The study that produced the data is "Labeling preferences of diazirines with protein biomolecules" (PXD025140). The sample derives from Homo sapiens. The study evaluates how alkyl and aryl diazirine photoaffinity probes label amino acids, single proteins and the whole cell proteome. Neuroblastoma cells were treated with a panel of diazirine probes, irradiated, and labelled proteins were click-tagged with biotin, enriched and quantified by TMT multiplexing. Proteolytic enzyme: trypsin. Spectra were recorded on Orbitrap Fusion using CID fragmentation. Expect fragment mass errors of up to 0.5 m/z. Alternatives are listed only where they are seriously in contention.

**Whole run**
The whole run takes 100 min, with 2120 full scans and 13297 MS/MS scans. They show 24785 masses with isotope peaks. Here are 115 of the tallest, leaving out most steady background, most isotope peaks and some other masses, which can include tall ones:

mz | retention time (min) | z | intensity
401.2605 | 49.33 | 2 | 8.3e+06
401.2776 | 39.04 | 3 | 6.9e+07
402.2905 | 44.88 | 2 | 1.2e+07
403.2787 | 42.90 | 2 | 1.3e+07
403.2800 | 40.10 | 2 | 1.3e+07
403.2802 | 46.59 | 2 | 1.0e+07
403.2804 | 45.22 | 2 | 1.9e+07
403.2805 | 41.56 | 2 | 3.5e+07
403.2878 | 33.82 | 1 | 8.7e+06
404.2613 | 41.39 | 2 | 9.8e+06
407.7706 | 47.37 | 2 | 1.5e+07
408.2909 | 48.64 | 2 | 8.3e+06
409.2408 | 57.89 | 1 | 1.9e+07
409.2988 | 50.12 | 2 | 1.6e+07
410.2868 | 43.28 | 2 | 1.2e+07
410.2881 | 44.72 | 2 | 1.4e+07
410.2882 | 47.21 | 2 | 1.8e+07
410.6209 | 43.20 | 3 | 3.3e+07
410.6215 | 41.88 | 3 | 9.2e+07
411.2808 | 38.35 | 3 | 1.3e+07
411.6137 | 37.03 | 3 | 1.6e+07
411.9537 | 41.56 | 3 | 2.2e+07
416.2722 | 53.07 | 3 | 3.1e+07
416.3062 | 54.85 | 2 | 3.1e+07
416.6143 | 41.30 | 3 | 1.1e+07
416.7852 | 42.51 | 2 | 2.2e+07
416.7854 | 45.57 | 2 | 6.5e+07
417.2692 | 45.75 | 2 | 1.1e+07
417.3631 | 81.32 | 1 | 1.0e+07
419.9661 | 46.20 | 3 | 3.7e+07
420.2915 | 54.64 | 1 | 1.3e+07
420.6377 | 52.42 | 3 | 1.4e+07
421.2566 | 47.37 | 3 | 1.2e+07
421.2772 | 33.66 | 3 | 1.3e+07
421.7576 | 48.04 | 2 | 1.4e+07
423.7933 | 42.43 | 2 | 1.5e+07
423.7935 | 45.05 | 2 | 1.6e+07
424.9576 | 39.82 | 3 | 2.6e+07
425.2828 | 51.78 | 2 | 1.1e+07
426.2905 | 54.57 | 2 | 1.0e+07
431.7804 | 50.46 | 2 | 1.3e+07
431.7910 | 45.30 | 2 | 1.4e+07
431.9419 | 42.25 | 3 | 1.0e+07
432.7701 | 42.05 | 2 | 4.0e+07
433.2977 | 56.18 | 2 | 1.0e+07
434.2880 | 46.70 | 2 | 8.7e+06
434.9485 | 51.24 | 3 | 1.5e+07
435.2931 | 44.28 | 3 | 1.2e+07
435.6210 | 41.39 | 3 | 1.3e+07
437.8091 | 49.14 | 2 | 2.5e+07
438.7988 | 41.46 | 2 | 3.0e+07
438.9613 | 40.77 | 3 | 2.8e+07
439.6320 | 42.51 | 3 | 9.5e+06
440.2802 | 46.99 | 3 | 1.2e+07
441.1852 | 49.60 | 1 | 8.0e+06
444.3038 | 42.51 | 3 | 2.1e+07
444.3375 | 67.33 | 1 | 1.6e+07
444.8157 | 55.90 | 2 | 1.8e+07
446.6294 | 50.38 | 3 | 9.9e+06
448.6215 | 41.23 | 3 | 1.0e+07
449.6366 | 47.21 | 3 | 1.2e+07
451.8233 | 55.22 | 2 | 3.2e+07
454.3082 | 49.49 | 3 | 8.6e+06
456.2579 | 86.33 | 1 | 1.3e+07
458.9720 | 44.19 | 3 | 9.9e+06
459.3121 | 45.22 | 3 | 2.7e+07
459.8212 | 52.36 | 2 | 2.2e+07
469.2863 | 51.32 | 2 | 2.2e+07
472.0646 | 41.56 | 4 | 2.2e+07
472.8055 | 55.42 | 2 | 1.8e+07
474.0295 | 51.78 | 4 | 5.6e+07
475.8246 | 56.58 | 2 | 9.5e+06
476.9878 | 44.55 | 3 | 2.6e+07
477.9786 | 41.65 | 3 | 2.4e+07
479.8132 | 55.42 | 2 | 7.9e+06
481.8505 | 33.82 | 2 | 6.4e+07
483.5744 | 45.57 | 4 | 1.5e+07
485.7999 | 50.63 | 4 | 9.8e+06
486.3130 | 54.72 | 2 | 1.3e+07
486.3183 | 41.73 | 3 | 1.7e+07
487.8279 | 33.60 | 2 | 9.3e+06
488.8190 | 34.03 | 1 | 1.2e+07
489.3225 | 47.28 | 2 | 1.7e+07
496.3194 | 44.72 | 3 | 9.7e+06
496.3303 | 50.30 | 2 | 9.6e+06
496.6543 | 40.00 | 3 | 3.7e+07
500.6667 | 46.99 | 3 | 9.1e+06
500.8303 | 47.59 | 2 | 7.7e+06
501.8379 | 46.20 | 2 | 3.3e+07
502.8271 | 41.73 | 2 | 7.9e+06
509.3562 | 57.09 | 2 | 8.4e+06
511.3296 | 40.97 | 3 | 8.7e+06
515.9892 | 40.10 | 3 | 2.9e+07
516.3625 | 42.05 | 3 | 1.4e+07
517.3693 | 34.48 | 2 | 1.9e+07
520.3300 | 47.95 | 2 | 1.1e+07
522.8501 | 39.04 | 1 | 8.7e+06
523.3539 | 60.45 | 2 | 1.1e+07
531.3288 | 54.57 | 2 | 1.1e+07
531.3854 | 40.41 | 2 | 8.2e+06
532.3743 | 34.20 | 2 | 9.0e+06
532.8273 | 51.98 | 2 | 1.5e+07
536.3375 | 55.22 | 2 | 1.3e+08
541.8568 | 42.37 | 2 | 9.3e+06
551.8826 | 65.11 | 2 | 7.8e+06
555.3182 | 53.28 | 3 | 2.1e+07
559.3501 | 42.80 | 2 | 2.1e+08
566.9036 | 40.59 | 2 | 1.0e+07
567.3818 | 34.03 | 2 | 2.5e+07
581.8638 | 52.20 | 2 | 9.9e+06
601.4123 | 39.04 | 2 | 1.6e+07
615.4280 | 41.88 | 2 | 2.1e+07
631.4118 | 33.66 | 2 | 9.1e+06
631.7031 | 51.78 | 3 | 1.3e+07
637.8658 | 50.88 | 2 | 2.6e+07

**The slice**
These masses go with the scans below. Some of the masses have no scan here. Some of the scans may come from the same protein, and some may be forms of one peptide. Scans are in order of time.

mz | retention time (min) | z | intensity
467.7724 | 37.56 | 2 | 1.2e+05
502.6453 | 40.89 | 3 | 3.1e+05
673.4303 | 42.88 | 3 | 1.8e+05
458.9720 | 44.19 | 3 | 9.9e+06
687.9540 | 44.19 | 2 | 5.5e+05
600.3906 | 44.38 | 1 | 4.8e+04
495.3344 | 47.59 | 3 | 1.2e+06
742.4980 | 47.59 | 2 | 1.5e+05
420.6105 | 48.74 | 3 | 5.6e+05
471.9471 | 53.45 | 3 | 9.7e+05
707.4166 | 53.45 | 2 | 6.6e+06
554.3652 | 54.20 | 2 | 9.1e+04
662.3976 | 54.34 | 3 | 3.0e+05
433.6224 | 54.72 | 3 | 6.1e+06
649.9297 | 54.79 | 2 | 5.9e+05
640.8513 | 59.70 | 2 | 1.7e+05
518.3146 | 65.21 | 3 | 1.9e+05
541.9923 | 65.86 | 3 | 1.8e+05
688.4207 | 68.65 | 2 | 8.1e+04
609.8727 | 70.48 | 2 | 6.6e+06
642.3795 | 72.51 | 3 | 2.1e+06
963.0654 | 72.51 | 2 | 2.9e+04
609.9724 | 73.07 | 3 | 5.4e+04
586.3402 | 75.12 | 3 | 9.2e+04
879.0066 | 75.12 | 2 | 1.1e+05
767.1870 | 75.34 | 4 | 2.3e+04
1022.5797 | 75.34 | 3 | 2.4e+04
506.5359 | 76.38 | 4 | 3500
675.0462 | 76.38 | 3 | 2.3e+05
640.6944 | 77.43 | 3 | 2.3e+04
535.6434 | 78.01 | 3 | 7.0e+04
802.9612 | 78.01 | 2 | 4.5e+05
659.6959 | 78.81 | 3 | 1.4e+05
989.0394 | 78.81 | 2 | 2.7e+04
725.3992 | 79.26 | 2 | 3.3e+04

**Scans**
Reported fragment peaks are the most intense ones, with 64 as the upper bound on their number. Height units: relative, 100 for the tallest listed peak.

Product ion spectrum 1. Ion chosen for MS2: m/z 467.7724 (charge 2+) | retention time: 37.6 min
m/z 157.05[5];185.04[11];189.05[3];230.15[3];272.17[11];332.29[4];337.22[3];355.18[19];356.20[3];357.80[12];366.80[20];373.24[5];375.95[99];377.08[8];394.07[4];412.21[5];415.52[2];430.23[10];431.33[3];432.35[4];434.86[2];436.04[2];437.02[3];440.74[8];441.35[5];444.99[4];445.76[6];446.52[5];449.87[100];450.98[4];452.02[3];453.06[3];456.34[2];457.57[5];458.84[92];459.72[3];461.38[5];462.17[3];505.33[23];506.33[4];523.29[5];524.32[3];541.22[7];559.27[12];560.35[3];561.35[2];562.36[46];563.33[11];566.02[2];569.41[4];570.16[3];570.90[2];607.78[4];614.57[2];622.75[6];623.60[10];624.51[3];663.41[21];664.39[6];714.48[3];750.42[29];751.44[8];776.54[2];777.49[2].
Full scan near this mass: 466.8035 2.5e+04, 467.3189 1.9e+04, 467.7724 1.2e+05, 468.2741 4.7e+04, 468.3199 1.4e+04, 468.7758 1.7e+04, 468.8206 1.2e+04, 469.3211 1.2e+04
Leading candidate: ALSTGEK(+229.16) (high, 99%)
From: Peptidyl-prolyl cis-trans isomerase A (PPIA, P62937) (or a close relative)
Peaks accounted for: 157.05 is a2; 185.04 is b2; 272.17 is b3; 355.18 is b4-H2O; 356.20 is b4-H2O isotope; 366.80 is y5-H2O 2+; 373.24 is b4; 375.95 is y5 2+; 412.21 is b5-H2O; 430.23 is b5; 431.33 is b5 isotope; 458.84 is parent-H2O 2+; 505.33 is y2; 506.33 is y2 isotope; 541.22 is b6-H2O; 559.27 is b6; 560.35 is b6 isotope; 562.36 is y3; 563.33 is y3 isotope; 663.41 is y4; 664.39 is y4 isotope; 750.42 is y5; 751.44 is y5 isotope

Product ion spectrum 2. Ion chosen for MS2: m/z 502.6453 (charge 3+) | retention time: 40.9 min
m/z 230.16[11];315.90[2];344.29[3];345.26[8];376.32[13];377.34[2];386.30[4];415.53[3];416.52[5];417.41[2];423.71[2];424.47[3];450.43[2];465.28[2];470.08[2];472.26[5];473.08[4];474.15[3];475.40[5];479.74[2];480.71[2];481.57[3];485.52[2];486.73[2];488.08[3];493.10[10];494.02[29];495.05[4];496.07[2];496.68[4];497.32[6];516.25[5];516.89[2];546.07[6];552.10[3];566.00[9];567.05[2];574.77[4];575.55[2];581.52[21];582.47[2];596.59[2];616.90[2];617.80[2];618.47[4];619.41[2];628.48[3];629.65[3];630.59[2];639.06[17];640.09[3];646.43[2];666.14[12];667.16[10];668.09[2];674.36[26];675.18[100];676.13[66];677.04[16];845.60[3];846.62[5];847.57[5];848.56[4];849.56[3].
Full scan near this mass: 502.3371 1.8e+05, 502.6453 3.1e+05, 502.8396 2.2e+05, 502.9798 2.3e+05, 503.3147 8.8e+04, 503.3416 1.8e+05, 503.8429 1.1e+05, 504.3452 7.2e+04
Leading candidate: (+229.16)-DASGNK(+229.16)VK(+229.16) (medium, 75%)
From: Phosphoglycerate kinase 1 (PGK1, P00558), if the peptide is right
Peaks accounted for: 345.26 is b1; 376.32 is y1; 377.34 is y1 isotope; 546.07 is y6 2+; 566.00 is b7 2+; 581.52 is y7 2+; 674.36 is b5

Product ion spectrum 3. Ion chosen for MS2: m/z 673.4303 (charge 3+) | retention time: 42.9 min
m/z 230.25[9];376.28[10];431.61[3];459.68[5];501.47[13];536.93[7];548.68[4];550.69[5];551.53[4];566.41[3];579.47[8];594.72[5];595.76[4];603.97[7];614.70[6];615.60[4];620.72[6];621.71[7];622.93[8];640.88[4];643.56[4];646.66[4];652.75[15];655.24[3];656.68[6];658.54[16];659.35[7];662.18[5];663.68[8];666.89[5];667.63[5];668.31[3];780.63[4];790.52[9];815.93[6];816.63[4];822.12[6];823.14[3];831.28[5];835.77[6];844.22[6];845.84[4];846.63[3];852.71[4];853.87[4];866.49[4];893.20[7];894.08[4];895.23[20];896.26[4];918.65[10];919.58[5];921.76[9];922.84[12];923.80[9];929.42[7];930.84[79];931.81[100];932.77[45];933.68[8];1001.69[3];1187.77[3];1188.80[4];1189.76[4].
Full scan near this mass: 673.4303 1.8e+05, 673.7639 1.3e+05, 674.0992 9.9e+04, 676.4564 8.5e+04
Leading candidate: (+229.16)-GTAK(+229.16)ANVGAGK(+229.16)K(+229.16) (fairly high, 90%)
From: Small ribosomal subunit protein eS24 (RPS24, P62847)
Peaks accounted for: 230.25 is b3 2+; 376.28 is y1; 501.47 is b6 2+; 566.41 is y7 2+; 579.47 is b8 2+; 643.56 is b10 2+; 780.63 is y9 2+; 790.52 is y3; 816.63 is b4; 822.12 is b11 2+; 918.65 is y5; 919.58 is y5 isotope; 1001.69 is b6

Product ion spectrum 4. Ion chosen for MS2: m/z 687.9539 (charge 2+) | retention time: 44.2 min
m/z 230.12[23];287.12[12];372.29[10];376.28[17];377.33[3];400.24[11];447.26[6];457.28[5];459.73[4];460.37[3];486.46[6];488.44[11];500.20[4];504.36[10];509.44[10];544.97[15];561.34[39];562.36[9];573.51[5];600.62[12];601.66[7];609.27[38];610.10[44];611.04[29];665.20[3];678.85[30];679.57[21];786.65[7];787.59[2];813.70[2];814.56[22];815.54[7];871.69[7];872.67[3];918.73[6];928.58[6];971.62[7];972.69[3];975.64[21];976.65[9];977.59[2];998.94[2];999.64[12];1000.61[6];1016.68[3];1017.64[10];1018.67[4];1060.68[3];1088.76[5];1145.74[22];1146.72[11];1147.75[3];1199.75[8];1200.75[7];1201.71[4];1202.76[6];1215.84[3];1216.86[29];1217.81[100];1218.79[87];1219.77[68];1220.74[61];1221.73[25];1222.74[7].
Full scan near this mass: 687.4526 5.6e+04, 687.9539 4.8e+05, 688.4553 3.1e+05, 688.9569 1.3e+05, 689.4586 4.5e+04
Leading candidate: (+229.16)-GLGK(+229.16)GGAK(+229.16) (high, 99%)
From: Histone H4 (H4C1, P62805) (or a close relative)
Peaks accounted for: 287.12 is b1; 372.29 is a2; 376.28 is y1; 377.33 is y1 isotope; 400.24 is b2; 447.26 is y2; 457.28 is b3; 459.73 is y5 2+; 488.44 is y6 2+; 504.36 is y3; 544.97 is y7 2+; 561.34 is y4; 562.36 is y4 isotope; 678.85 is parent-H2O 2+; 786.65 is a4; 814.56 is b4; 815.54 is b4 isotope; 871.69 is b5; 872.67 is b5 isotope; 918.73 is y5; 928.58 is b6; 971.62 is a7; 975.64 is y6; 976.65 is y6 isotope; 999.64 is b7; 1000.61 is b7 isotope; 1088.76 is y7

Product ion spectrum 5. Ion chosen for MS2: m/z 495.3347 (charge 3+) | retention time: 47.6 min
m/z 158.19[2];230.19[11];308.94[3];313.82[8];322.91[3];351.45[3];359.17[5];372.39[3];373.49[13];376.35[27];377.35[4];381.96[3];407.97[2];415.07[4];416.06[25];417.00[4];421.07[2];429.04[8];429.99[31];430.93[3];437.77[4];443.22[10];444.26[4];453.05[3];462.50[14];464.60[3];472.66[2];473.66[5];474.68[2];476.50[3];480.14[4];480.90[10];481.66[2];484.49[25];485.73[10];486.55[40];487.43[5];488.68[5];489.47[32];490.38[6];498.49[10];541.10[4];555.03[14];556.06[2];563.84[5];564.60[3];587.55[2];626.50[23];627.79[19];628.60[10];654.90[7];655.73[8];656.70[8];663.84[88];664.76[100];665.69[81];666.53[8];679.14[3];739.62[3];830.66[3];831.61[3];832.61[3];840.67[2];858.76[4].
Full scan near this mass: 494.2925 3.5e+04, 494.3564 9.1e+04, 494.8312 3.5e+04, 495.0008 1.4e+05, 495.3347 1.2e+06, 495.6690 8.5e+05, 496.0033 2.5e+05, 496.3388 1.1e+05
Leading candidate: (+229.16)-GK(+229.16)TLHIK(+229.16) (fairly high, 95%)
From: Pyruvate carboxylase, mitochondrial (PC, P11498)
Peaks accounted for: 313.82 is y3 2+ or b2-H2O 2+; 373.49 is b3 2+; 376.35 is y1; 377.35 is y1 isotope; 429.99 is b4 2+; 489.47 is y2; 490.38 is y2 isotope; 498.49 is b5 2+; 555.03 is b6 2+; 626.50 is y3; 739.62 is y4; 858.76 is b4

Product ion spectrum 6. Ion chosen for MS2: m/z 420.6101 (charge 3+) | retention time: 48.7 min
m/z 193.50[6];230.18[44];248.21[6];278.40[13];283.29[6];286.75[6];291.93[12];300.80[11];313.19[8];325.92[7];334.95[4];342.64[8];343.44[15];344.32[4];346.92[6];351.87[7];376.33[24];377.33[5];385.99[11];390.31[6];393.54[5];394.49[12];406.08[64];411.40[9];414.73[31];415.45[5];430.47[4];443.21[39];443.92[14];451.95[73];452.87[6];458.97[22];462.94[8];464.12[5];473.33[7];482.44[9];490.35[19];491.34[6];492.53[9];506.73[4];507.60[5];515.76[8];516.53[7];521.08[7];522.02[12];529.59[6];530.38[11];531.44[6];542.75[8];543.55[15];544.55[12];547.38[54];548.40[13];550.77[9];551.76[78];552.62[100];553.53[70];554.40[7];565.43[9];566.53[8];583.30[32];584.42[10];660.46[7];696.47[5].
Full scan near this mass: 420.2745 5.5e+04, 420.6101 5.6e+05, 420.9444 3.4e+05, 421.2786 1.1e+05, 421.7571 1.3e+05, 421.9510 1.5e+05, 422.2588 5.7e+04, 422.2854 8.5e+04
Leading candidate: (+229.16)-RITIGNK(+229.16) (fairly high, 95%)
From: Acetyl-CoA carboxylase 1 (ACACA, Q13085) (or a close relative)
Peaks accounted for: 300.80 is b3 2+; 376.33 is y1; 377.33 is y1 isotope; 385.99 is b5 2+; 414.73 is parent-H2O 3+; 443.21 is b6 2+; 482.44 is b2-NH3; 490.35 is y2; 491.34 is y2 isotope; 530.38 is y3-NH3; 547.38 is y3; 548.40 is y3 isotope; 660.46 is y4

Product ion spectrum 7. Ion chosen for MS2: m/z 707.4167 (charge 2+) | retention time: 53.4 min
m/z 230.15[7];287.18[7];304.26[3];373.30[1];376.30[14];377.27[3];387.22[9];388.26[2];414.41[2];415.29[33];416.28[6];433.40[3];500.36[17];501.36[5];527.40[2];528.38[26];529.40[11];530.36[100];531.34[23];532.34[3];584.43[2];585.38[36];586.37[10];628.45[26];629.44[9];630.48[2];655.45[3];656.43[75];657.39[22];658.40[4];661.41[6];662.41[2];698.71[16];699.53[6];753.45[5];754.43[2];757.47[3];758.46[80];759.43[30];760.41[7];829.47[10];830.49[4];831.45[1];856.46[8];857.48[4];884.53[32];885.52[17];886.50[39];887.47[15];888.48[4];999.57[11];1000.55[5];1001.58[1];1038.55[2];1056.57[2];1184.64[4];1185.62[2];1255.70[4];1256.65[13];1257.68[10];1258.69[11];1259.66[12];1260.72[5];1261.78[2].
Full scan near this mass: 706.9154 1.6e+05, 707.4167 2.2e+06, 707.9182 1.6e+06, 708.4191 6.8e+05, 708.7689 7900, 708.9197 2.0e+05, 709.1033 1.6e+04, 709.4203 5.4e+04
Leading candidate: (+229.16)-GQIGAPMPGK(+229.16) (high, 99%)
From: Pyruvate carboxylase, mitochondrial (PC, P11498)
Peaks accounted for: 287.18 is b1; 376.30 is y1; 377.27 is y1 isotope; 387.22 is a2; 415.29 is b2; 433.40 is y2; 500.36 is a3; 528.38 is b3; 529.40 is b3 isotope; 530.36 is y3; 531.34 is y3 isotope; 585.38 is b4; 586.37 is b4 isotope; 628.45 is a5; 656.43 is b5; 657.39 is b5 isotope; 661.41 is y4; 662.41 is y4 isotope; 698.71 is parent-H2O 2+; 753.45 is b6; 754.43 is b6 isotope; 758.46 is y5; 759.43 is y5 isotope; 829.47 is y6; 830.49 is y6 isotope; 856.46 is a7; 884.53 is b7; 885.52 is b7 isotope; 886.50 is y7; 887.47 is y7 isotope; 999.57 is y8; 1000.55 is y8 isotope; 1038.55 is b9

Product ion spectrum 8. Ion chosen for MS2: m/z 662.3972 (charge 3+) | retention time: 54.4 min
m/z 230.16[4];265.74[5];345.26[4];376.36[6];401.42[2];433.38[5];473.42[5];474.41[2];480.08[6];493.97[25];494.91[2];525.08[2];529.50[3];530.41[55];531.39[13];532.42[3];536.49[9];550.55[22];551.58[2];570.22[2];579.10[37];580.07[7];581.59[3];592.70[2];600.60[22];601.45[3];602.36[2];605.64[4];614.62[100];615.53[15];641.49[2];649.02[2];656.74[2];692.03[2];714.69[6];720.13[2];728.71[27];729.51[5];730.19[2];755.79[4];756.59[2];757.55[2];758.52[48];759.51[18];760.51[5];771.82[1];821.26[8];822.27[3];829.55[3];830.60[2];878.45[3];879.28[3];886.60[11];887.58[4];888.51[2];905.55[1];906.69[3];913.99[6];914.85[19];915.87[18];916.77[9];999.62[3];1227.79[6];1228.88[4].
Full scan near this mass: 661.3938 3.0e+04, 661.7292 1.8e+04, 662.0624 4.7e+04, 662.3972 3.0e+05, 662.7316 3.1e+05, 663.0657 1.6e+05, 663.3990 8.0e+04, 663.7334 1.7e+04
Compared with scan 7, this peptide measures about 571.35 Da heavier. Recurring here: scan 7's y1, y2, y3, y5, y6, y7 and y8. Shifted by that mass: that scan's b5 to 1227.79 (b8 here).
Leading candidate: (+229.16)-DVK(+229.16)GQIGAPMPGK(+229.16) (high, 99%)
From: Pyruvate carboxylase, mitochondrial (PC, P11498)
Peaks accounted for: 265.74 is y3 2+; 345.26 is b1; 376.36 is y1; 401.42 is b3 2+; 433.38 is y2; 493.97 is b5 2+; 530.41 is y3; 531.39 is y3 isotope; 550.55 is b6 2+; 579.10 is b7 2+; 614.62 is b8 2+; 728.71 is b10 2+; 758.52 is y5; 759.51 is y5 isotope; 821.26 is y12 2+; 829.55 is y6; 830.60 is y6 isotope; 886.60 is y7; 887.58 is y7 isotope; 999.62 is y8; 1227.79 is b8; 1228.88 is b8 isotope

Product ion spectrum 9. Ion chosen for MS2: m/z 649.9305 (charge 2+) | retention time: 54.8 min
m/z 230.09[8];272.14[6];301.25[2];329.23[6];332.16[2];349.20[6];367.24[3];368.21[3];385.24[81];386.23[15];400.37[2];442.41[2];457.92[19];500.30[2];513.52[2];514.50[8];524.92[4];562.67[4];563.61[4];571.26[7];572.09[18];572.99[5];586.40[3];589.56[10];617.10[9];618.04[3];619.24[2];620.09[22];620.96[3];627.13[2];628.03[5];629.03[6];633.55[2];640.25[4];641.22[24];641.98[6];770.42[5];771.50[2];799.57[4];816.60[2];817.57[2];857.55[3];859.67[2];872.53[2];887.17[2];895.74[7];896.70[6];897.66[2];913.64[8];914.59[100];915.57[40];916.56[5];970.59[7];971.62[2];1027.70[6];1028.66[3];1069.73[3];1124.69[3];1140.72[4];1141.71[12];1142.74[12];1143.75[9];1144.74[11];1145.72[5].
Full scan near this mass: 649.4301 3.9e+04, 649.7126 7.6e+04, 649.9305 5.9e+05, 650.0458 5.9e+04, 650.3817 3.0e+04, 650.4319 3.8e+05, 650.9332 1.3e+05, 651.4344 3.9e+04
Leading candidate: (+229.16)-VLK(+229.16)DLPR (high, 99%)
From: Pyruvate carboxylase, mitochondrial (PC, P11498)
Peaks accounted for: 272.14 is y2; 301.25 is a1; 329.23 is b1; 367.24 is y3-H2O; 385.24 is y3; 386.23 is y3 isotope; 442.41 is b2; 457.92 is b4 2+; 500.30 is y4; 641.22 is parent-H2O 2+; 799.57 is b3; 857.55 is y5; 914.59 is b4; 915.57 is b4 isotope; 970.59 is y6; 971.62 is y6 isotope; 1027.70 is b5; 1028.66 is b5 isotope; 1124.69 is b6

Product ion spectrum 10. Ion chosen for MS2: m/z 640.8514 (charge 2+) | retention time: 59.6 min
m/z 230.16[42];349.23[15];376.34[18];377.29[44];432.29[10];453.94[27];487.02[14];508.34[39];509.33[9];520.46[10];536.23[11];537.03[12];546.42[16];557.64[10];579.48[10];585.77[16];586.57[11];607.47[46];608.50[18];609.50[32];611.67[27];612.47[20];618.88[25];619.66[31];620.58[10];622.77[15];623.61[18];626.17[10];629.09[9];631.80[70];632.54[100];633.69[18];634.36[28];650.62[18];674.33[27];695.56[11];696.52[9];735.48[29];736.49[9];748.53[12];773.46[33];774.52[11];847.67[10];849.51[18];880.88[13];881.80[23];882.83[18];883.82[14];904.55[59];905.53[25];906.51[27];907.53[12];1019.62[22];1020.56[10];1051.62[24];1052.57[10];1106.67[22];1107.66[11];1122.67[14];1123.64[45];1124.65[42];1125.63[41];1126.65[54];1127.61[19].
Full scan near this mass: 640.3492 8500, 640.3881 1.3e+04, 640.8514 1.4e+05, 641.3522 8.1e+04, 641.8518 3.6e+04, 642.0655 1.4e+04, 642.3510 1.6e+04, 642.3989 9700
Leading candidate: (+229.16)-FMVQNGLSR (high, 99%)
From: Pyruvate carboxylase, mitochondrial (PC, P11498)
Peaks accounted for: 349.23 is a1; 377.29 is b1; 432.29 is y4; 508.34 is b2; 509.33 is b2 isotope; 546.42 is y5; 579.48 is a3; 607.47 is b3; 608.50 is b3 isotope; 631.80 is parent-H2O 2+; 674.33 is y6; 735.48 is b4; 736.49 is b4 isotope; 773.46 is y7; 774.52 is y7 isotope; 849.51 is b5; 904.55 is y8; 905.53 is y8 isotope; 906.51 is b6; 907.53 is b6 isotope; 1019.62 is b7; 1020.56 is b7 isotope; 1106.67 is b8; 1107.66 is b8 isotope

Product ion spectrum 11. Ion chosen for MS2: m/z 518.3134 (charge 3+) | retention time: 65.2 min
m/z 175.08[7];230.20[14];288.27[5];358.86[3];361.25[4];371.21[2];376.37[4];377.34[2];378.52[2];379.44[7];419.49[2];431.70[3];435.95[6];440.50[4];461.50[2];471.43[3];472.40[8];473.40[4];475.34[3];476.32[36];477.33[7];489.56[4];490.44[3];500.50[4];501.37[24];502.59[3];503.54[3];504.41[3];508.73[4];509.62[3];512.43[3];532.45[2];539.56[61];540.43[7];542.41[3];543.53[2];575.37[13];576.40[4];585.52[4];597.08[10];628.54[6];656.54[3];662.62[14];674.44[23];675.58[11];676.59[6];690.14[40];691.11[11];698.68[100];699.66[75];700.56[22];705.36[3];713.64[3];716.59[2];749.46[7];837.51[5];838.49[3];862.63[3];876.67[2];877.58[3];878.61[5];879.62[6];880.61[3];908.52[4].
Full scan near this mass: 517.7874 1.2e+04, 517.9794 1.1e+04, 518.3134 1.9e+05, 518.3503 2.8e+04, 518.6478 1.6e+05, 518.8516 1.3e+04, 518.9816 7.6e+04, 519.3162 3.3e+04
Leading candidate: (+229.16)-MDVVYALK(+229.16)R (high, 99%)
From: Histone H4 (H4C1, P62805)
Peaks accounted for: 175.08 is y1; 358.86 is y4 2+; 361.25 is b1; 440.50 is y5 2+; 476.32 is b2; 477.33 is b2 isotope; 532.45 is y2; 539.56 is y7 2+; 575.37 is b3; 576.40 is b3 isotope; 597.08 is y8 2+; 674.44 is b4; 675.58 is b4 isotope; 690.14 is b8 2+; 716.59 is y4; 837.51 is b5; 838.49 is b5 isotope; 879.62 is y5; 880.61 is y5 isotope; 908.52 is b6

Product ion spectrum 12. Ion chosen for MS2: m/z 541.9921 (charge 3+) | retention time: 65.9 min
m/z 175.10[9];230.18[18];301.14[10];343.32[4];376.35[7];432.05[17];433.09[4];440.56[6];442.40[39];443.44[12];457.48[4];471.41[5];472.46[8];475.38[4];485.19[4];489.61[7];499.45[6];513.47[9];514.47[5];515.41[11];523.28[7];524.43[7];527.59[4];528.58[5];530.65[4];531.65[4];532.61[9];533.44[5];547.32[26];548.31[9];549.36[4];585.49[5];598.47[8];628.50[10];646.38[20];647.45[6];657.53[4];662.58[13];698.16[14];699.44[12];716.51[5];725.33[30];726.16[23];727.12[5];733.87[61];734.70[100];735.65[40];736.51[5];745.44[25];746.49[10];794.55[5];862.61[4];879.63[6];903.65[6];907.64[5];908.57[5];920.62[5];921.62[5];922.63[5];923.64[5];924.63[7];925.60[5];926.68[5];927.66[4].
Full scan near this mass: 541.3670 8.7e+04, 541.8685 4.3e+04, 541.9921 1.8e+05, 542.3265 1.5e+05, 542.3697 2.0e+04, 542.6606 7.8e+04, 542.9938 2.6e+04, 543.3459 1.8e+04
Compared with scan 11, this peptide measures about 71.04 Da heavier. Shared peaks include scan 11's y1, y4 and y5. Moved by the same mass, divided by the ion's charge: scan 11's b2 to 547.32 (b3 here), b3 to 646.38 (b4 here), b4 to 745.44 (b5 here), b8 2+ to 725.33 (b9 2+ here).
Leading candidate: (+229.16)-AMDVVYALK(+229.16)R (high, 99%)
From: Histone H4 (H4C1, P62805)
Peaks accounted for: 175.10 is y1; 301.14 is b1; 442.40 is y9 3+; 515.41 is y2-NH3; 547.32 is b3; 548.31 is b3 isotope; 628.50 is y3-NH3; 646.38 is b4; 647.45 is b4 isotope; 662.58 is y9 2+; 699.44 is y4-NH3; 716.51 is y4; 725.33 is b9 2+; 745.44 is b5; 746.49 is b5 isotope; 862.61 is y5-NH3; 879.63 is y5

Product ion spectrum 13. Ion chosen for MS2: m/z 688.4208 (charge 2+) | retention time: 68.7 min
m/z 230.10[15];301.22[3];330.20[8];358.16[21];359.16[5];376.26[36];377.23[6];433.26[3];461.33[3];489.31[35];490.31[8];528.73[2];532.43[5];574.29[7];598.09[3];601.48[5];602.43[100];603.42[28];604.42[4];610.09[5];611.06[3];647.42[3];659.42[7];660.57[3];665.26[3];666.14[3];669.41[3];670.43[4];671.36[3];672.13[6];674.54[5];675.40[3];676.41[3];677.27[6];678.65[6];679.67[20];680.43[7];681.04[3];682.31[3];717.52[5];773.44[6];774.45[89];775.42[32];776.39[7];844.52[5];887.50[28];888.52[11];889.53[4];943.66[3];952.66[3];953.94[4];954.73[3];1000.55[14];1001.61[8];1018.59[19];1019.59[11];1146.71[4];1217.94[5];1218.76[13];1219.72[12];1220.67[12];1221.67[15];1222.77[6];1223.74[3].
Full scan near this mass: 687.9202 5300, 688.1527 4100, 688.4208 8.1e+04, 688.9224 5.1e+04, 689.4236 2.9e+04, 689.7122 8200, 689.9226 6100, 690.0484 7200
Leading candidate: (+229.16)-QMLGDLIK(+229.16) (high, 99%)
From: Pyruvate carboxylase, mitochondrial (PC, P11498)
Peaks accounted for: 330.20 is a1; 358.16 is b1; 376.26 is y1; 377.23 is y1 isotope; 461.33 is a2; 489.31 is y2; 490.31 is y2 isotope; 574.29 is a3; 602.43 is y3; 603.42 is y3 isotope; 659.42 is b4; 660.57 is b4 isotope; 679.67 is parent-H2O 2+; 717.52 is y4; 774.45 is y5; 775.42 is y5 isotope; 887.50 is b6 or y6; 1000.55 is b7; 1018.59 is y7; 1019.59 is y7 isotope

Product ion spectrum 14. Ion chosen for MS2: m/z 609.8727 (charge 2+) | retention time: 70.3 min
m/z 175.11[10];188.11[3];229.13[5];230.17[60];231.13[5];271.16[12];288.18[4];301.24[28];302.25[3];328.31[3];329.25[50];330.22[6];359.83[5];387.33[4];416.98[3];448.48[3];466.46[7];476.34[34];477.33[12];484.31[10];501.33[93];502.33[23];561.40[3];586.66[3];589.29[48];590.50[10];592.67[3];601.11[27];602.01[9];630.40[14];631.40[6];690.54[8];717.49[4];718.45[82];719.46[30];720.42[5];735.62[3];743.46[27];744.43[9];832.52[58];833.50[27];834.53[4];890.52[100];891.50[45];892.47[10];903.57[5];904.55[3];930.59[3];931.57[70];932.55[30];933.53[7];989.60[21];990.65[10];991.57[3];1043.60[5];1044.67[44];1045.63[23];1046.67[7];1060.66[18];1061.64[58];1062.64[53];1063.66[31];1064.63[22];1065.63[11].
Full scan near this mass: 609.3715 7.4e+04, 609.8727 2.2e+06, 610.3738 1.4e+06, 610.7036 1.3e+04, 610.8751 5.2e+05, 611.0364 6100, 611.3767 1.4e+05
Leading candidate: (+229.16)-VFLENVIR (high, 99%)
From: Histone H4 (H4C1, P62805)
Peaks accounted for: 175.11 is y1; 271.16 is y2-NH3; 288.18 is y2; 301.24 is a1; 329.25 is b1; 387.33 is y3; 448.48 is a2; 476.34 is b2; 477.33 is b2 isotope; 484.31 is y4-NH3; 501.33 is y4; 502.33 is y4 isotope; 561.40 is a3; 589.29 is b3; 601.11 is parent-H2O 2+; 630.40 is y5; 631.40 is y5 isotope; 690.54 is a4; 718.45 is b4; 719.46 is b4 isotope; 743.46 is y6; 744.43 is y6 isotope; 832.52 is b5; 833.50 is b5 isotope; 890.52 is y7; 891.50 is y7 isotope; 903.57 is a6; 931.57 is b6; 932.55 is b6 isotope; 1044.67 is b7; 1045.63 is b7 isotope

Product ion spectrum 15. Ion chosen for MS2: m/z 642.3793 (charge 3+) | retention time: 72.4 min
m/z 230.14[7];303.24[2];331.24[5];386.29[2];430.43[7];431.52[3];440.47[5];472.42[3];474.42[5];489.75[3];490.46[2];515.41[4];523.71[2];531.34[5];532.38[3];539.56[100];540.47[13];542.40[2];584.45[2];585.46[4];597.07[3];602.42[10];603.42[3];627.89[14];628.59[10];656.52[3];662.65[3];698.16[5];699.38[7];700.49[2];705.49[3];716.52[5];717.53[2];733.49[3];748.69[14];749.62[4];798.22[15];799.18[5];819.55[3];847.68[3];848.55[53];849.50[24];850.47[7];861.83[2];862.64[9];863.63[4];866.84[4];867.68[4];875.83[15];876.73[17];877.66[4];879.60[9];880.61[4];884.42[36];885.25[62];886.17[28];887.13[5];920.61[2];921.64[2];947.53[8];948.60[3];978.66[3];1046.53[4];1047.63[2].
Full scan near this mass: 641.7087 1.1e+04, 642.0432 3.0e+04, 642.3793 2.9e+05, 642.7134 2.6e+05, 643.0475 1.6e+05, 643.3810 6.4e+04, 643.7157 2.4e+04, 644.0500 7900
Relative to scan 12, this peptide measures about 301.16 Da heavier. The peaks in common include that scan's y4, y5 and y9 2+. Shifted by that mass, divided by the ion's charge: that scan's b1 to 602.42 (b4 here), b3 to 848.55 (b6 here), b4 to 947.53 (b7 here), b5 to 1046.53 (b8 here), b9 2+ to 875.83 (b12 2+ here).
Leading candidate: (+229.16)-TVTAMDVVYALK(+229.16)R (high, 99%)
From: Histone H4 (H4C1, P62805)
Peaks accounted for: 303.24 is a1; 331.24 is b1; 430.43 is b2; 474.42 is b7 2+; 531.34 is b3; 539.56 is y7 2+; 602.42 is b4; 603.42 is b4 isotope; 662.65 is y9 2+; 705.49 is a5; 716.52 is y4; 717.53 is y4 isotope; 733.49 is b5; 748.69 is y11 2+; 798.22 is y12 2+; 848.55 is b6; 849.50 is b6 isotope; 862.64 is y5-NH3; 863.63 is y5-NH3 isotope; 875.83 is b12 2+; 879.60 is y5; 880.61 is y5 isotope; 947.53 is b7; 948.60 is b7 isotope; 978.66 is y6; 1046.53 is b8; 1047.63 is b8 isotope

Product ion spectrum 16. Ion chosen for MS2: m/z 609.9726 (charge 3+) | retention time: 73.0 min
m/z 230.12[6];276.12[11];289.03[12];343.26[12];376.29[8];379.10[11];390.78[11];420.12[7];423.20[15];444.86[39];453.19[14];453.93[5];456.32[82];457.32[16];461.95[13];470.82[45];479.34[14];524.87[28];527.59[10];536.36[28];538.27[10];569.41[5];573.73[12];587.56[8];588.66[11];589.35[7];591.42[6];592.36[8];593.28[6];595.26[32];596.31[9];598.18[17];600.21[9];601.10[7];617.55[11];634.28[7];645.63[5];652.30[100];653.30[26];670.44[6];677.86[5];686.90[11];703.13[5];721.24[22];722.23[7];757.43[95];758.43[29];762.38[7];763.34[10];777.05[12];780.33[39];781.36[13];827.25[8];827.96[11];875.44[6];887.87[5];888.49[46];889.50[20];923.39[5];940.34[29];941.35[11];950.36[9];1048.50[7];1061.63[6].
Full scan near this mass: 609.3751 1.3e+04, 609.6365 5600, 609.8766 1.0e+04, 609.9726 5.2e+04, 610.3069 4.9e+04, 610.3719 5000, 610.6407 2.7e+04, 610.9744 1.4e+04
Leading candidate: (+229.16)-IIPGFMC(+57.02)QGGDFTR (high, 99%)
From: Peptidyl-prolyl cis-trans isomerase A (PPIA, P62937) (or a close relative)
Peaks accounted for: 276.12 is y2; 343.26 is b1; 390.78 is y7 2+; 423.20 is y3; 444.86 is b6 2+; 456.32 is b2; 457.32 is b2 isotope; 470.82 is y8 2+; 524.87 is b7 2+; 536.36 is y9 2+; 538.27 is y4; 588.66 is b8 2+; 592.36 is b4-H2O; 595.26 is y5; 596.31 is y5 isotope; 617.55 is b9 2+; 634.28 is y6-H2O; 652.30 is y6; 653.30 is y6 isotope; 677.86 is y12-H2O 2+; 686.90 is y12 2+; 757.43 is b5; 758.43 is b5 isotope; 762.38 is y7-H2O; 763.34 is y7-NH3; 777.05 is b12 2+; 780.33 is y7; 781.36 is y7 isotope; 827.25 is b13 2+; 888.49 is b6; 889.50 is b6 isotope; 923.39 is y8-NH3; 940.34 is y8; 941.35 is y8 isotope; 1048.50 is b7

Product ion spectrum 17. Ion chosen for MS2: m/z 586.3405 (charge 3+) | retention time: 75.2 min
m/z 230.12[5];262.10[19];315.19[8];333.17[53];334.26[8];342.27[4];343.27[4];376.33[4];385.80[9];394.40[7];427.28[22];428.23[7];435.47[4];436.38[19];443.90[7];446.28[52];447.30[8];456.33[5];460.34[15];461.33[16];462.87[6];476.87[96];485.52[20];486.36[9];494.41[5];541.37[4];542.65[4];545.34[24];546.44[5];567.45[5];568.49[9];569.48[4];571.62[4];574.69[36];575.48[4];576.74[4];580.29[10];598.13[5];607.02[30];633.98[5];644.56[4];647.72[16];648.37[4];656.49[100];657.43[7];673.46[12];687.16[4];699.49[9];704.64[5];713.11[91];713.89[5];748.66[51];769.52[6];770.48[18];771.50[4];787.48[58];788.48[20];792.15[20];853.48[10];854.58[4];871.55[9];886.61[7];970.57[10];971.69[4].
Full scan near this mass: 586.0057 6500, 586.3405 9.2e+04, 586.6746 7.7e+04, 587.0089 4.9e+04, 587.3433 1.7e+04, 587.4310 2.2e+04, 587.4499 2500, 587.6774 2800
Leading candidate: (+229.16)-LAAVDATVNQVLASR (high, 99%)
From: Protein disulfide-isomerase A6 (PDIA6, Q15084)
Peaks accounted for: 262.10 is y2; 315.19 is y3-H2O or a1; 333.17 is y3; 343.27 is b1; 394.40 is y7 2+; 427.28 is b7-H2O 2+; 436.38 is b7 2+; 443.90 is y8 2+; 446.28 is y4; 447.30 is y4 isotope; 476.87 is b8-H2O 2+; 494.41 is y9 2+; 545.34 is y5; 546.44 is y5 isotope; 607.02 is b10 2+; 656.49 is b11 2+; 673.46 is y6; 699.49 is b5; 713.11 is b12 2+; 748.66 is b13 2+; 770.48 is b6; 771.50 is b6 isotope; 787.48 is y7; 788.48 is y7 isotope; 792.15 is b14 2+; 853.48 is b7-H2O; 854.58 is b7-H2O isotope; 871.55 is b7; 886.61 is y8; 970.57 is b8; 971.69 is b8 isotope

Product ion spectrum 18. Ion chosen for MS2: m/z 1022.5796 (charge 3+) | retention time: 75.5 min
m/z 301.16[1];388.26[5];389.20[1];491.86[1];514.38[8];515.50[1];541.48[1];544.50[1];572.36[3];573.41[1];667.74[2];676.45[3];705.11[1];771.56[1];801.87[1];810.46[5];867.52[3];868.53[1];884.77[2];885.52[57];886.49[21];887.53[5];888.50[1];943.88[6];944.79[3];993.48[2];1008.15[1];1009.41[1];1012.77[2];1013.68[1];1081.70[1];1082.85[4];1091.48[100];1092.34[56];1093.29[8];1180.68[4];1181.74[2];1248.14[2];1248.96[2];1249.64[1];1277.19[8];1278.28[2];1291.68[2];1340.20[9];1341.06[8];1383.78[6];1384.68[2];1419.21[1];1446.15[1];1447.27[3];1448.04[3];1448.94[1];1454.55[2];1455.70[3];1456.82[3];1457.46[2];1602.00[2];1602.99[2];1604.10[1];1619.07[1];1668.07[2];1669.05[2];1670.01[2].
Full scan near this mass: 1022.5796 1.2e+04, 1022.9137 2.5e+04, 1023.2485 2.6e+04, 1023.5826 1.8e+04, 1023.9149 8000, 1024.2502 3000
Leading candidate: (+229.16)-ASPSPTDPVVPAVPIGPPPAGFRDILLR (fairly high, 90%)
From: Pyruvate carboxylase, mitochondrial (PC, P11498)
Peaks accounted for: 388.26 is b2; 389.20 is b2 isotope; 514.38 is y4; 515.50 is y4 isotope; 572.36 is b4; 573.41 is b4 isotope; 676.45 is y12 2+; 810.46 is y15 2+; 867.52 is b7-H2O; 868.53 is b7-H2O isotope; 885.52 is b7; 886.49 is b7 isotope; 943.88 is y18 2+; 1091.48 is y21 2+; 1180.68 is b10; 1181.74 is b10 isotope; 1340.20 is y26 2+; 1602.00 is y15-NH3; 1602.99 is y15-NH3 isotope

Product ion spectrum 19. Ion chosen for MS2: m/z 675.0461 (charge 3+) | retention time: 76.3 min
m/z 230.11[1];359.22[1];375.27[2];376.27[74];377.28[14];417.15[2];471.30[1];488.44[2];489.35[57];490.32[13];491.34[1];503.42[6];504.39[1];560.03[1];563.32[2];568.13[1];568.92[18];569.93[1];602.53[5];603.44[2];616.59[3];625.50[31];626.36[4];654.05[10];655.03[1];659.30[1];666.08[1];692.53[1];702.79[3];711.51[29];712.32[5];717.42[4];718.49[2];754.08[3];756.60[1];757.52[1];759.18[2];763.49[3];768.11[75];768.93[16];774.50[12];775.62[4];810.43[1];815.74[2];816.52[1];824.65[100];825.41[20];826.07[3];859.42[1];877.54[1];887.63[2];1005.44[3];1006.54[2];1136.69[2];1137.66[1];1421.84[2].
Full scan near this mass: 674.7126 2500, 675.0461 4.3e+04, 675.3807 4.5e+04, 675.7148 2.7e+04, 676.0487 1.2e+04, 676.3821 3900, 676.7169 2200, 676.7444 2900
Compared with scan 13, this peptide measures about 647.29 Da heavier. Recurring here: that scan's y1, y2, y3, y4 and y5. Shifted by that mass: scan 13's b1 to 1005.44 (b7 here).
Leading candidate: (+229.16)-AYVEANQMLGDLIK(+229.16) (high, 99%)
From: Pyruvate carboxylase, mitochondrial (PC, P11498)
Peaks accounted for: 376.27 is y1; 377.28 is y1 isotope; 489.35 is y2; 490.32 is y2 isotope; 503.42 is b7 2+; 563.32 is b3; 568.92 is b8 2+; 602.53 is y3; 603.44 is y3 isotope; 616.59 is b9-H2O 2+; 625.50 is b9 2+; 654.05 is b10 2+; 711.51 is b11 2+; 717.42 is y4; 718.49 is y4 isotope; 763.49 is b5; 768.11 is b12 2+; 774.50 is y5; 775.62 is y5 isotope; 824.65 is b13 2+; 1005.44 is b7; 1006.54 is b7 isotope

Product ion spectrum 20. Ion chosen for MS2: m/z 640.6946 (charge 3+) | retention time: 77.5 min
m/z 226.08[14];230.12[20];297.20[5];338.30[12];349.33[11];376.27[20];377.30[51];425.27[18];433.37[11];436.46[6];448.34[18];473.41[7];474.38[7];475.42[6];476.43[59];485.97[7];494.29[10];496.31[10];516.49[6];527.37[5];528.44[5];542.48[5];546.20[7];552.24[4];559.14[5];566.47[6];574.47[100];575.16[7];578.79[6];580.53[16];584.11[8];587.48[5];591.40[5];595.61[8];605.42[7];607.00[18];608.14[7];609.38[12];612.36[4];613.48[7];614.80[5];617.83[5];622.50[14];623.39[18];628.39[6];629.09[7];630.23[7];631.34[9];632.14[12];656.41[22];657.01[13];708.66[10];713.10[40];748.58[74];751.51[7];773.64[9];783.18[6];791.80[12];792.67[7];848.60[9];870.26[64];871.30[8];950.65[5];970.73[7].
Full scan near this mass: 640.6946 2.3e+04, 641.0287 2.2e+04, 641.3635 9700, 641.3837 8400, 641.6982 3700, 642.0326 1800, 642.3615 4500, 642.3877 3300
Against scan 17, the neutral mass is about 163.06 Da heavier. The peaks in common include scan 17's b8, b10 2+, b11 2+, b12 2+, b13 2+ and b14 2+. Shifted by that mass: that scan's y2 to 425.27 (y3 here), y3 to 496.31 (y4 here), y4 to 609.38 (y5 here), y5 to 708.66 (y6 here), y7 to 950.65 (y8 here).
Leading candidate: (+229.16)-LAAVDATVNQVLASRY (fairly high, 90%)
From: Protein disulfide-isomerase A6 (PDIA6, Q15084)
Peaks accounted for: 338.30 is y2; 425.27 is y3; 485.97 is b8 2+; 496.31 is y4; 566.47 is b4-H2O; 591.40 is y5-H2O; 607.00 is b10 2+; 609.38 is y5; 656.41 is b11 2+; 708.66 is y6; 713.10 is b12 2+; 748.58 is b13 2+; 791.80 is b14 2+; 870.26 is b15 2+; 950.65 is y8; 970.73 is b8

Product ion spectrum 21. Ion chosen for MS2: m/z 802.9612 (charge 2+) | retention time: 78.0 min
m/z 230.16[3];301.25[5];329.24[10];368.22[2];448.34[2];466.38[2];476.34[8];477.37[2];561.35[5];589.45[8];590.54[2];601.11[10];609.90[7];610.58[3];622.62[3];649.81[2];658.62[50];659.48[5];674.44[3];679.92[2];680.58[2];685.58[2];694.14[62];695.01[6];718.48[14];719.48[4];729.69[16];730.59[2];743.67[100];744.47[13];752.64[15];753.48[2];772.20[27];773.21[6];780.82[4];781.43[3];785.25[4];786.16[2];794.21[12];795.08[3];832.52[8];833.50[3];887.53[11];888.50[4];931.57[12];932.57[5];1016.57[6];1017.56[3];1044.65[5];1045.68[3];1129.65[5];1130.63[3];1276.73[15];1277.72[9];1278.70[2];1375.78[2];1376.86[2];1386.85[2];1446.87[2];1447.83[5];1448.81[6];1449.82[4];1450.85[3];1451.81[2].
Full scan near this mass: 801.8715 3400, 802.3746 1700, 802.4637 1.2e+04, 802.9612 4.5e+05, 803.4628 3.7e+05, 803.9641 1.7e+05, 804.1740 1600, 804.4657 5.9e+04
Compared with scan 14, this peptide measures about 386.18 Da heavier. Shared peaks include scan 14's b1, b2, b3, b4, b5, b6 and b7. Shifted by that mass: that scan's y1 to 561.35 (y5 here), y2 to 674.44 (y6 here), y4 to 887.53 (y8 here), y5 to 1016.57 (y9 here), y6 to 1129.65 (y10 here).
Leading candidate: (+229.16)-VFLENVIRDAVT (high, 99%)
From: Histone H4 (H4C1, P62805)
Peaks accounted for: 301.25 is a1; 329.24 is b1; 448.34 is a2; 476.34 is b2; 477.37 is b2 isotope; 561.35 is y5; 589.45 is b3; 590.54 is b3 isotope; 601.11 is b8 2+; 658.62 is b9 2+; 674.44 is y6; 694.14 is b10 2+; 718.48 is b4; 719.48 is b4 isotope; 743.67 is b11 2+; 794.21 is parent-H2O 2+; 832.52 is b5; 833.50 is b5 isotope; 887.53 is y8; 888.50 is y8 isotope; 931.57 is b6; 932.57 is b6 isotope; 1016.57 is y9; 1017.56 is y9 isotope; 1044.65 is b7; 1045.68 is b7 isotope; 1129.65 is y10; 1130.63 is y10 isotope; 1276.73 is y11; 1277.72 is y11 isotope; 1386.85 is b10

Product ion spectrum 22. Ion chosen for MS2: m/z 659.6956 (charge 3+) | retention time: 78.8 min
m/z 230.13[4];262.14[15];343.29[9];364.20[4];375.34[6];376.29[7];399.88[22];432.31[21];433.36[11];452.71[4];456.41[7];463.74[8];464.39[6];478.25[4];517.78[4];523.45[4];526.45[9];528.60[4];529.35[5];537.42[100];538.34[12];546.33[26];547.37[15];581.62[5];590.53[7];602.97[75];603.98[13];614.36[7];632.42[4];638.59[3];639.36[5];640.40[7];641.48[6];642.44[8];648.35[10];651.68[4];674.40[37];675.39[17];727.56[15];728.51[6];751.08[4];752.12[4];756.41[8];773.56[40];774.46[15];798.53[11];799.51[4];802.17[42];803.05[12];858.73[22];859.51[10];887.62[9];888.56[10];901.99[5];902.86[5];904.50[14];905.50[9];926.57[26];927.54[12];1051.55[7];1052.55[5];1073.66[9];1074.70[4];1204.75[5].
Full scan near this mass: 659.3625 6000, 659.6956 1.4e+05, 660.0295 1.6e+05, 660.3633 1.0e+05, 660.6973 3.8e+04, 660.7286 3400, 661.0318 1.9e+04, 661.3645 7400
Compared with scan 10, this peptide measures about 696.38 Da heavier. Shared peaks include scan 10's y4, y5, y6 and y8. Moved by the same mass: that scan's b1 to 1073.66 (b8 here), b2 to 1204.75 (b9 here).
Leading candidate: (+229.16)-IVGDLAQFMVQNGLSR (high, 99%)
From: Pyruvate carboxylase, mitochondrial (PC, P11498)
Peaks accounted for: 262.14 is y2; 343.29 is b1; 375.34 is y3; 399.88 is b6 2+; 432.31 is y4; 452.71 is y8 2+; 526.45 is y9 2+; 529.35 is y5-NH3; 537.42 is b8 2+; 546.33 is y5; 590.53 is y10 2+; 602.97 is b9 2+; 614.36 is b4; 674.40 is y6; 675.39 is y6 isotope; 727.56 is b5; 728.51 is b5 isotope; 756.41 is y7-NH3; 773.56 is b12 2+ or y7; 798.53 is b6; 799.51 is b6 isotope; 802.17 is b13 2+; 858.73 is b14 2+; 901.99 is b15 2+; 904.50 is y8; 905.50 is y8 isotope; 926.57 is b7; 927.54 is b7 isotope; 1051.55 is y9; 1052.55 is y9 isotope; 1073.66 is b8; 1074.70 is b8 isotope; 1204.75 is b9

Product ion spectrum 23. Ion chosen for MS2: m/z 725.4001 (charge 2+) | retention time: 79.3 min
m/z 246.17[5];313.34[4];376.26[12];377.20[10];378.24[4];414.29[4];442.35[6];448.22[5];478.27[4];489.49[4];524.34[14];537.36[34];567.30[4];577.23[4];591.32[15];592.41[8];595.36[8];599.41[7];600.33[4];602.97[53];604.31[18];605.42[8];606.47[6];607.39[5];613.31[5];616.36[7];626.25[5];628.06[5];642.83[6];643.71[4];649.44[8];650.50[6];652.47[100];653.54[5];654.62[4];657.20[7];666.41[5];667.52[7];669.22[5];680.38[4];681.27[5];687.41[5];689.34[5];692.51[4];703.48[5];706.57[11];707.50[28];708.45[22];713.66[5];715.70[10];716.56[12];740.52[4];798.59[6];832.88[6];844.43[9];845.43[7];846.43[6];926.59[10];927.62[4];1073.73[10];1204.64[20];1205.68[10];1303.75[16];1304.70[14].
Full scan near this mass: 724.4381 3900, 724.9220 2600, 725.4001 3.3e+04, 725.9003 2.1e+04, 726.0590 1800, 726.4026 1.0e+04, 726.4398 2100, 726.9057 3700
Against scan 22, this peptide measures about 527.28 Da lighter. Shared peaks include scan 22's b6, b7, b8 and b9. Shifted by that mass: that scan's y9 to 524.34 (y4 here).
Leading candidate: (+229.16)-IVGDLAQFMVQ (high, 99%)
From: Pyruvate carboxylase, mitochondrial (PC, P11498)
Peaks accounted for: 246.17 is y2; 414.29 is a2; 442.35 is b2; 524.34 is y4; 652.47 is y5; 653.54 is y5 isotope; 716.56 is parent-H2O 2+; 798.59 is b6; 926.59 is b7; 927.62 is b7 isotope; 1073.73 is b8; 1204.64 is b9; 1205.68 is b9 isotope; 1303.75 is b10; 1304.70 is b10 isotope

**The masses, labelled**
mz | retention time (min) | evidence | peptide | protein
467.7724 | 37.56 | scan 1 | ALSTGEK(+229.16) | PPIA (or a close relative)
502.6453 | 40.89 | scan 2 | (+229.16)-DASGNK(+229.16)VK(+229.16) (uncertain) | PGK1, if the peptide is right
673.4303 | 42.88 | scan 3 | (+229.16)-GTAK(+229.16)ANVGAGK(+229.16)K(+229.16) | RPS24
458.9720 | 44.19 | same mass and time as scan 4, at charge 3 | (+229.16)-GLGK(+229.16)GGAK(+229.16) | H4C1 (or a close relative)
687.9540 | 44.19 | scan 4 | (+229.16)-GLGK(+229.16)GGAK(+229.16) | H4C1 (or a close relative)
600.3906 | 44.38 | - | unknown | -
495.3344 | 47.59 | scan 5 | (+229.16)-GK(+229.16)TLHIK(+229.16) | PC
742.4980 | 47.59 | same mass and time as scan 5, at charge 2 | (+229.16)-GK(+229.16)TLHIK(+229.16) | PC
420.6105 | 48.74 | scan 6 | (+229.16)-RITIGNK(+229.16) | ACACA (or a close relative)
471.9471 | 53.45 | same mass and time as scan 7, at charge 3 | (+229.16)-GQIGAPMPGK(+229.16) | PC
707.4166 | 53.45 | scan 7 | (+229.16)-GQIGAPMPGK(+229.16) | PC
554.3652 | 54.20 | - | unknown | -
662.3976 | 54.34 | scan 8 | (+229.16)-DVK(+229.16)GQIGAPMPGK(+229.16) | PC
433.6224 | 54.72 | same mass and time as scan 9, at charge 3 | (+229.16)-VLK(+229.16)DLPR | PC
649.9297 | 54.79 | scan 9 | (+229.16)-VLK(+229.16)DLPR | PC
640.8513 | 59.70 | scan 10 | (+229.16)-FMVQNGLSR | PC
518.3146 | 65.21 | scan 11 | (+229.16)-MDVVYALK(+229.16)R | H4C1
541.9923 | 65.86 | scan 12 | (+229.16)-AMDVVYALK(+229.16)R | H4C1
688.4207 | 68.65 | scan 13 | (+229.16)-QMLGDLIK(+229.16) | PC
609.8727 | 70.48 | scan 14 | (+229.16)-VFLENVIR | H4C1
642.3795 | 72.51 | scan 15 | (+229.16)-TVTAMDVVYALK(+229.16)R | H4C1
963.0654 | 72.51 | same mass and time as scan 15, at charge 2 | (+229.16)-TVTAMDVVYALK(+229.16)R | H4C1
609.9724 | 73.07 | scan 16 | (+229.16)-IIPGFMC(+57.02)QGGDFTR | PPIA (or a close relative)
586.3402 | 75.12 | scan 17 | (+229.16)-LAAVDATVNQVLASR | PDIA6
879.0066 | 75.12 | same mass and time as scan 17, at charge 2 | (+229.16)-LAAVDATVNQVLASR | PDIA6
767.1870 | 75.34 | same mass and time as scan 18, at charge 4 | (+229.16)-ASPSPTDPVVPAVPIGPPPAGFRDILLR | PC
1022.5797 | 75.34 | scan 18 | (+229.16)-ASPSPTDPVVPAVPIGPPPAGFRDILLR | PC
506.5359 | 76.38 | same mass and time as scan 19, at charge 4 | (+229.16)-AYVEANQMLGDLIK(+229.16) | PC
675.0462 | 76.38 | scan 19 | (+229.16)-AYVEANQMLGDLIK(+229.16) | PC
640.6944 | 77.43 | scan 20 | (+229.16)-LAAVDATVNQVLASRY | PDIA6
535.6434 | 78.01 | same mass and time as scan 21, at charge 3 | (+229.16)-VFLENVIRDAVT | H4C1
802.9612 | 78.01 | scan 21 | (+229.16)-VFLENVIRDAVT | H4C1
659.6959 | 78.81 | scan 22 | (+229.16)-IVGDLAQFMVQNGLSR | PC
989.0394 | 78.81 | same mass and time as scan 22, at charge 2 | (+229.16)-IVGDLAQFMVQNGLSR | PC
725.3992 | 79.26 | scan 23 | (+229.16)-IVGDLAQFMVQ | PC

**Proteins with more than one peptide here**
- Scans 1 and 16: 2 peptides of Peptidyl-prolyl cis-trans isomerase A (PPIA, P62937). These scans cover residues 38-44 and 56-69 of its 165 residues. Each could also come from a close relative.
- Scans 4, 11, 12, 14, 15 and 21: 6 peptides of Histone H4 (H4C1, P62805). These scans cover residues 10-17, 61-72 and 81-93 of its 103 residues. 1 of the peptides could also come from a close relative.
- Scans 5, 7, 8, 9, 10, 13, 18, 19, 22 and 23: 10 peptides of Pyruvate carboxylase, mitochondrial (PC, P11498). These scans cover residues 520-547, 893-906, 913-928, 967-973, 1055-1061 and 1107-1119 of its 1178 residues.
- Scans 17 and 20: 2 peptides of Protein disulfide-isomerase A6 (PDIA6, Q15084). These scans cover residues 217-232 of its 440 residues.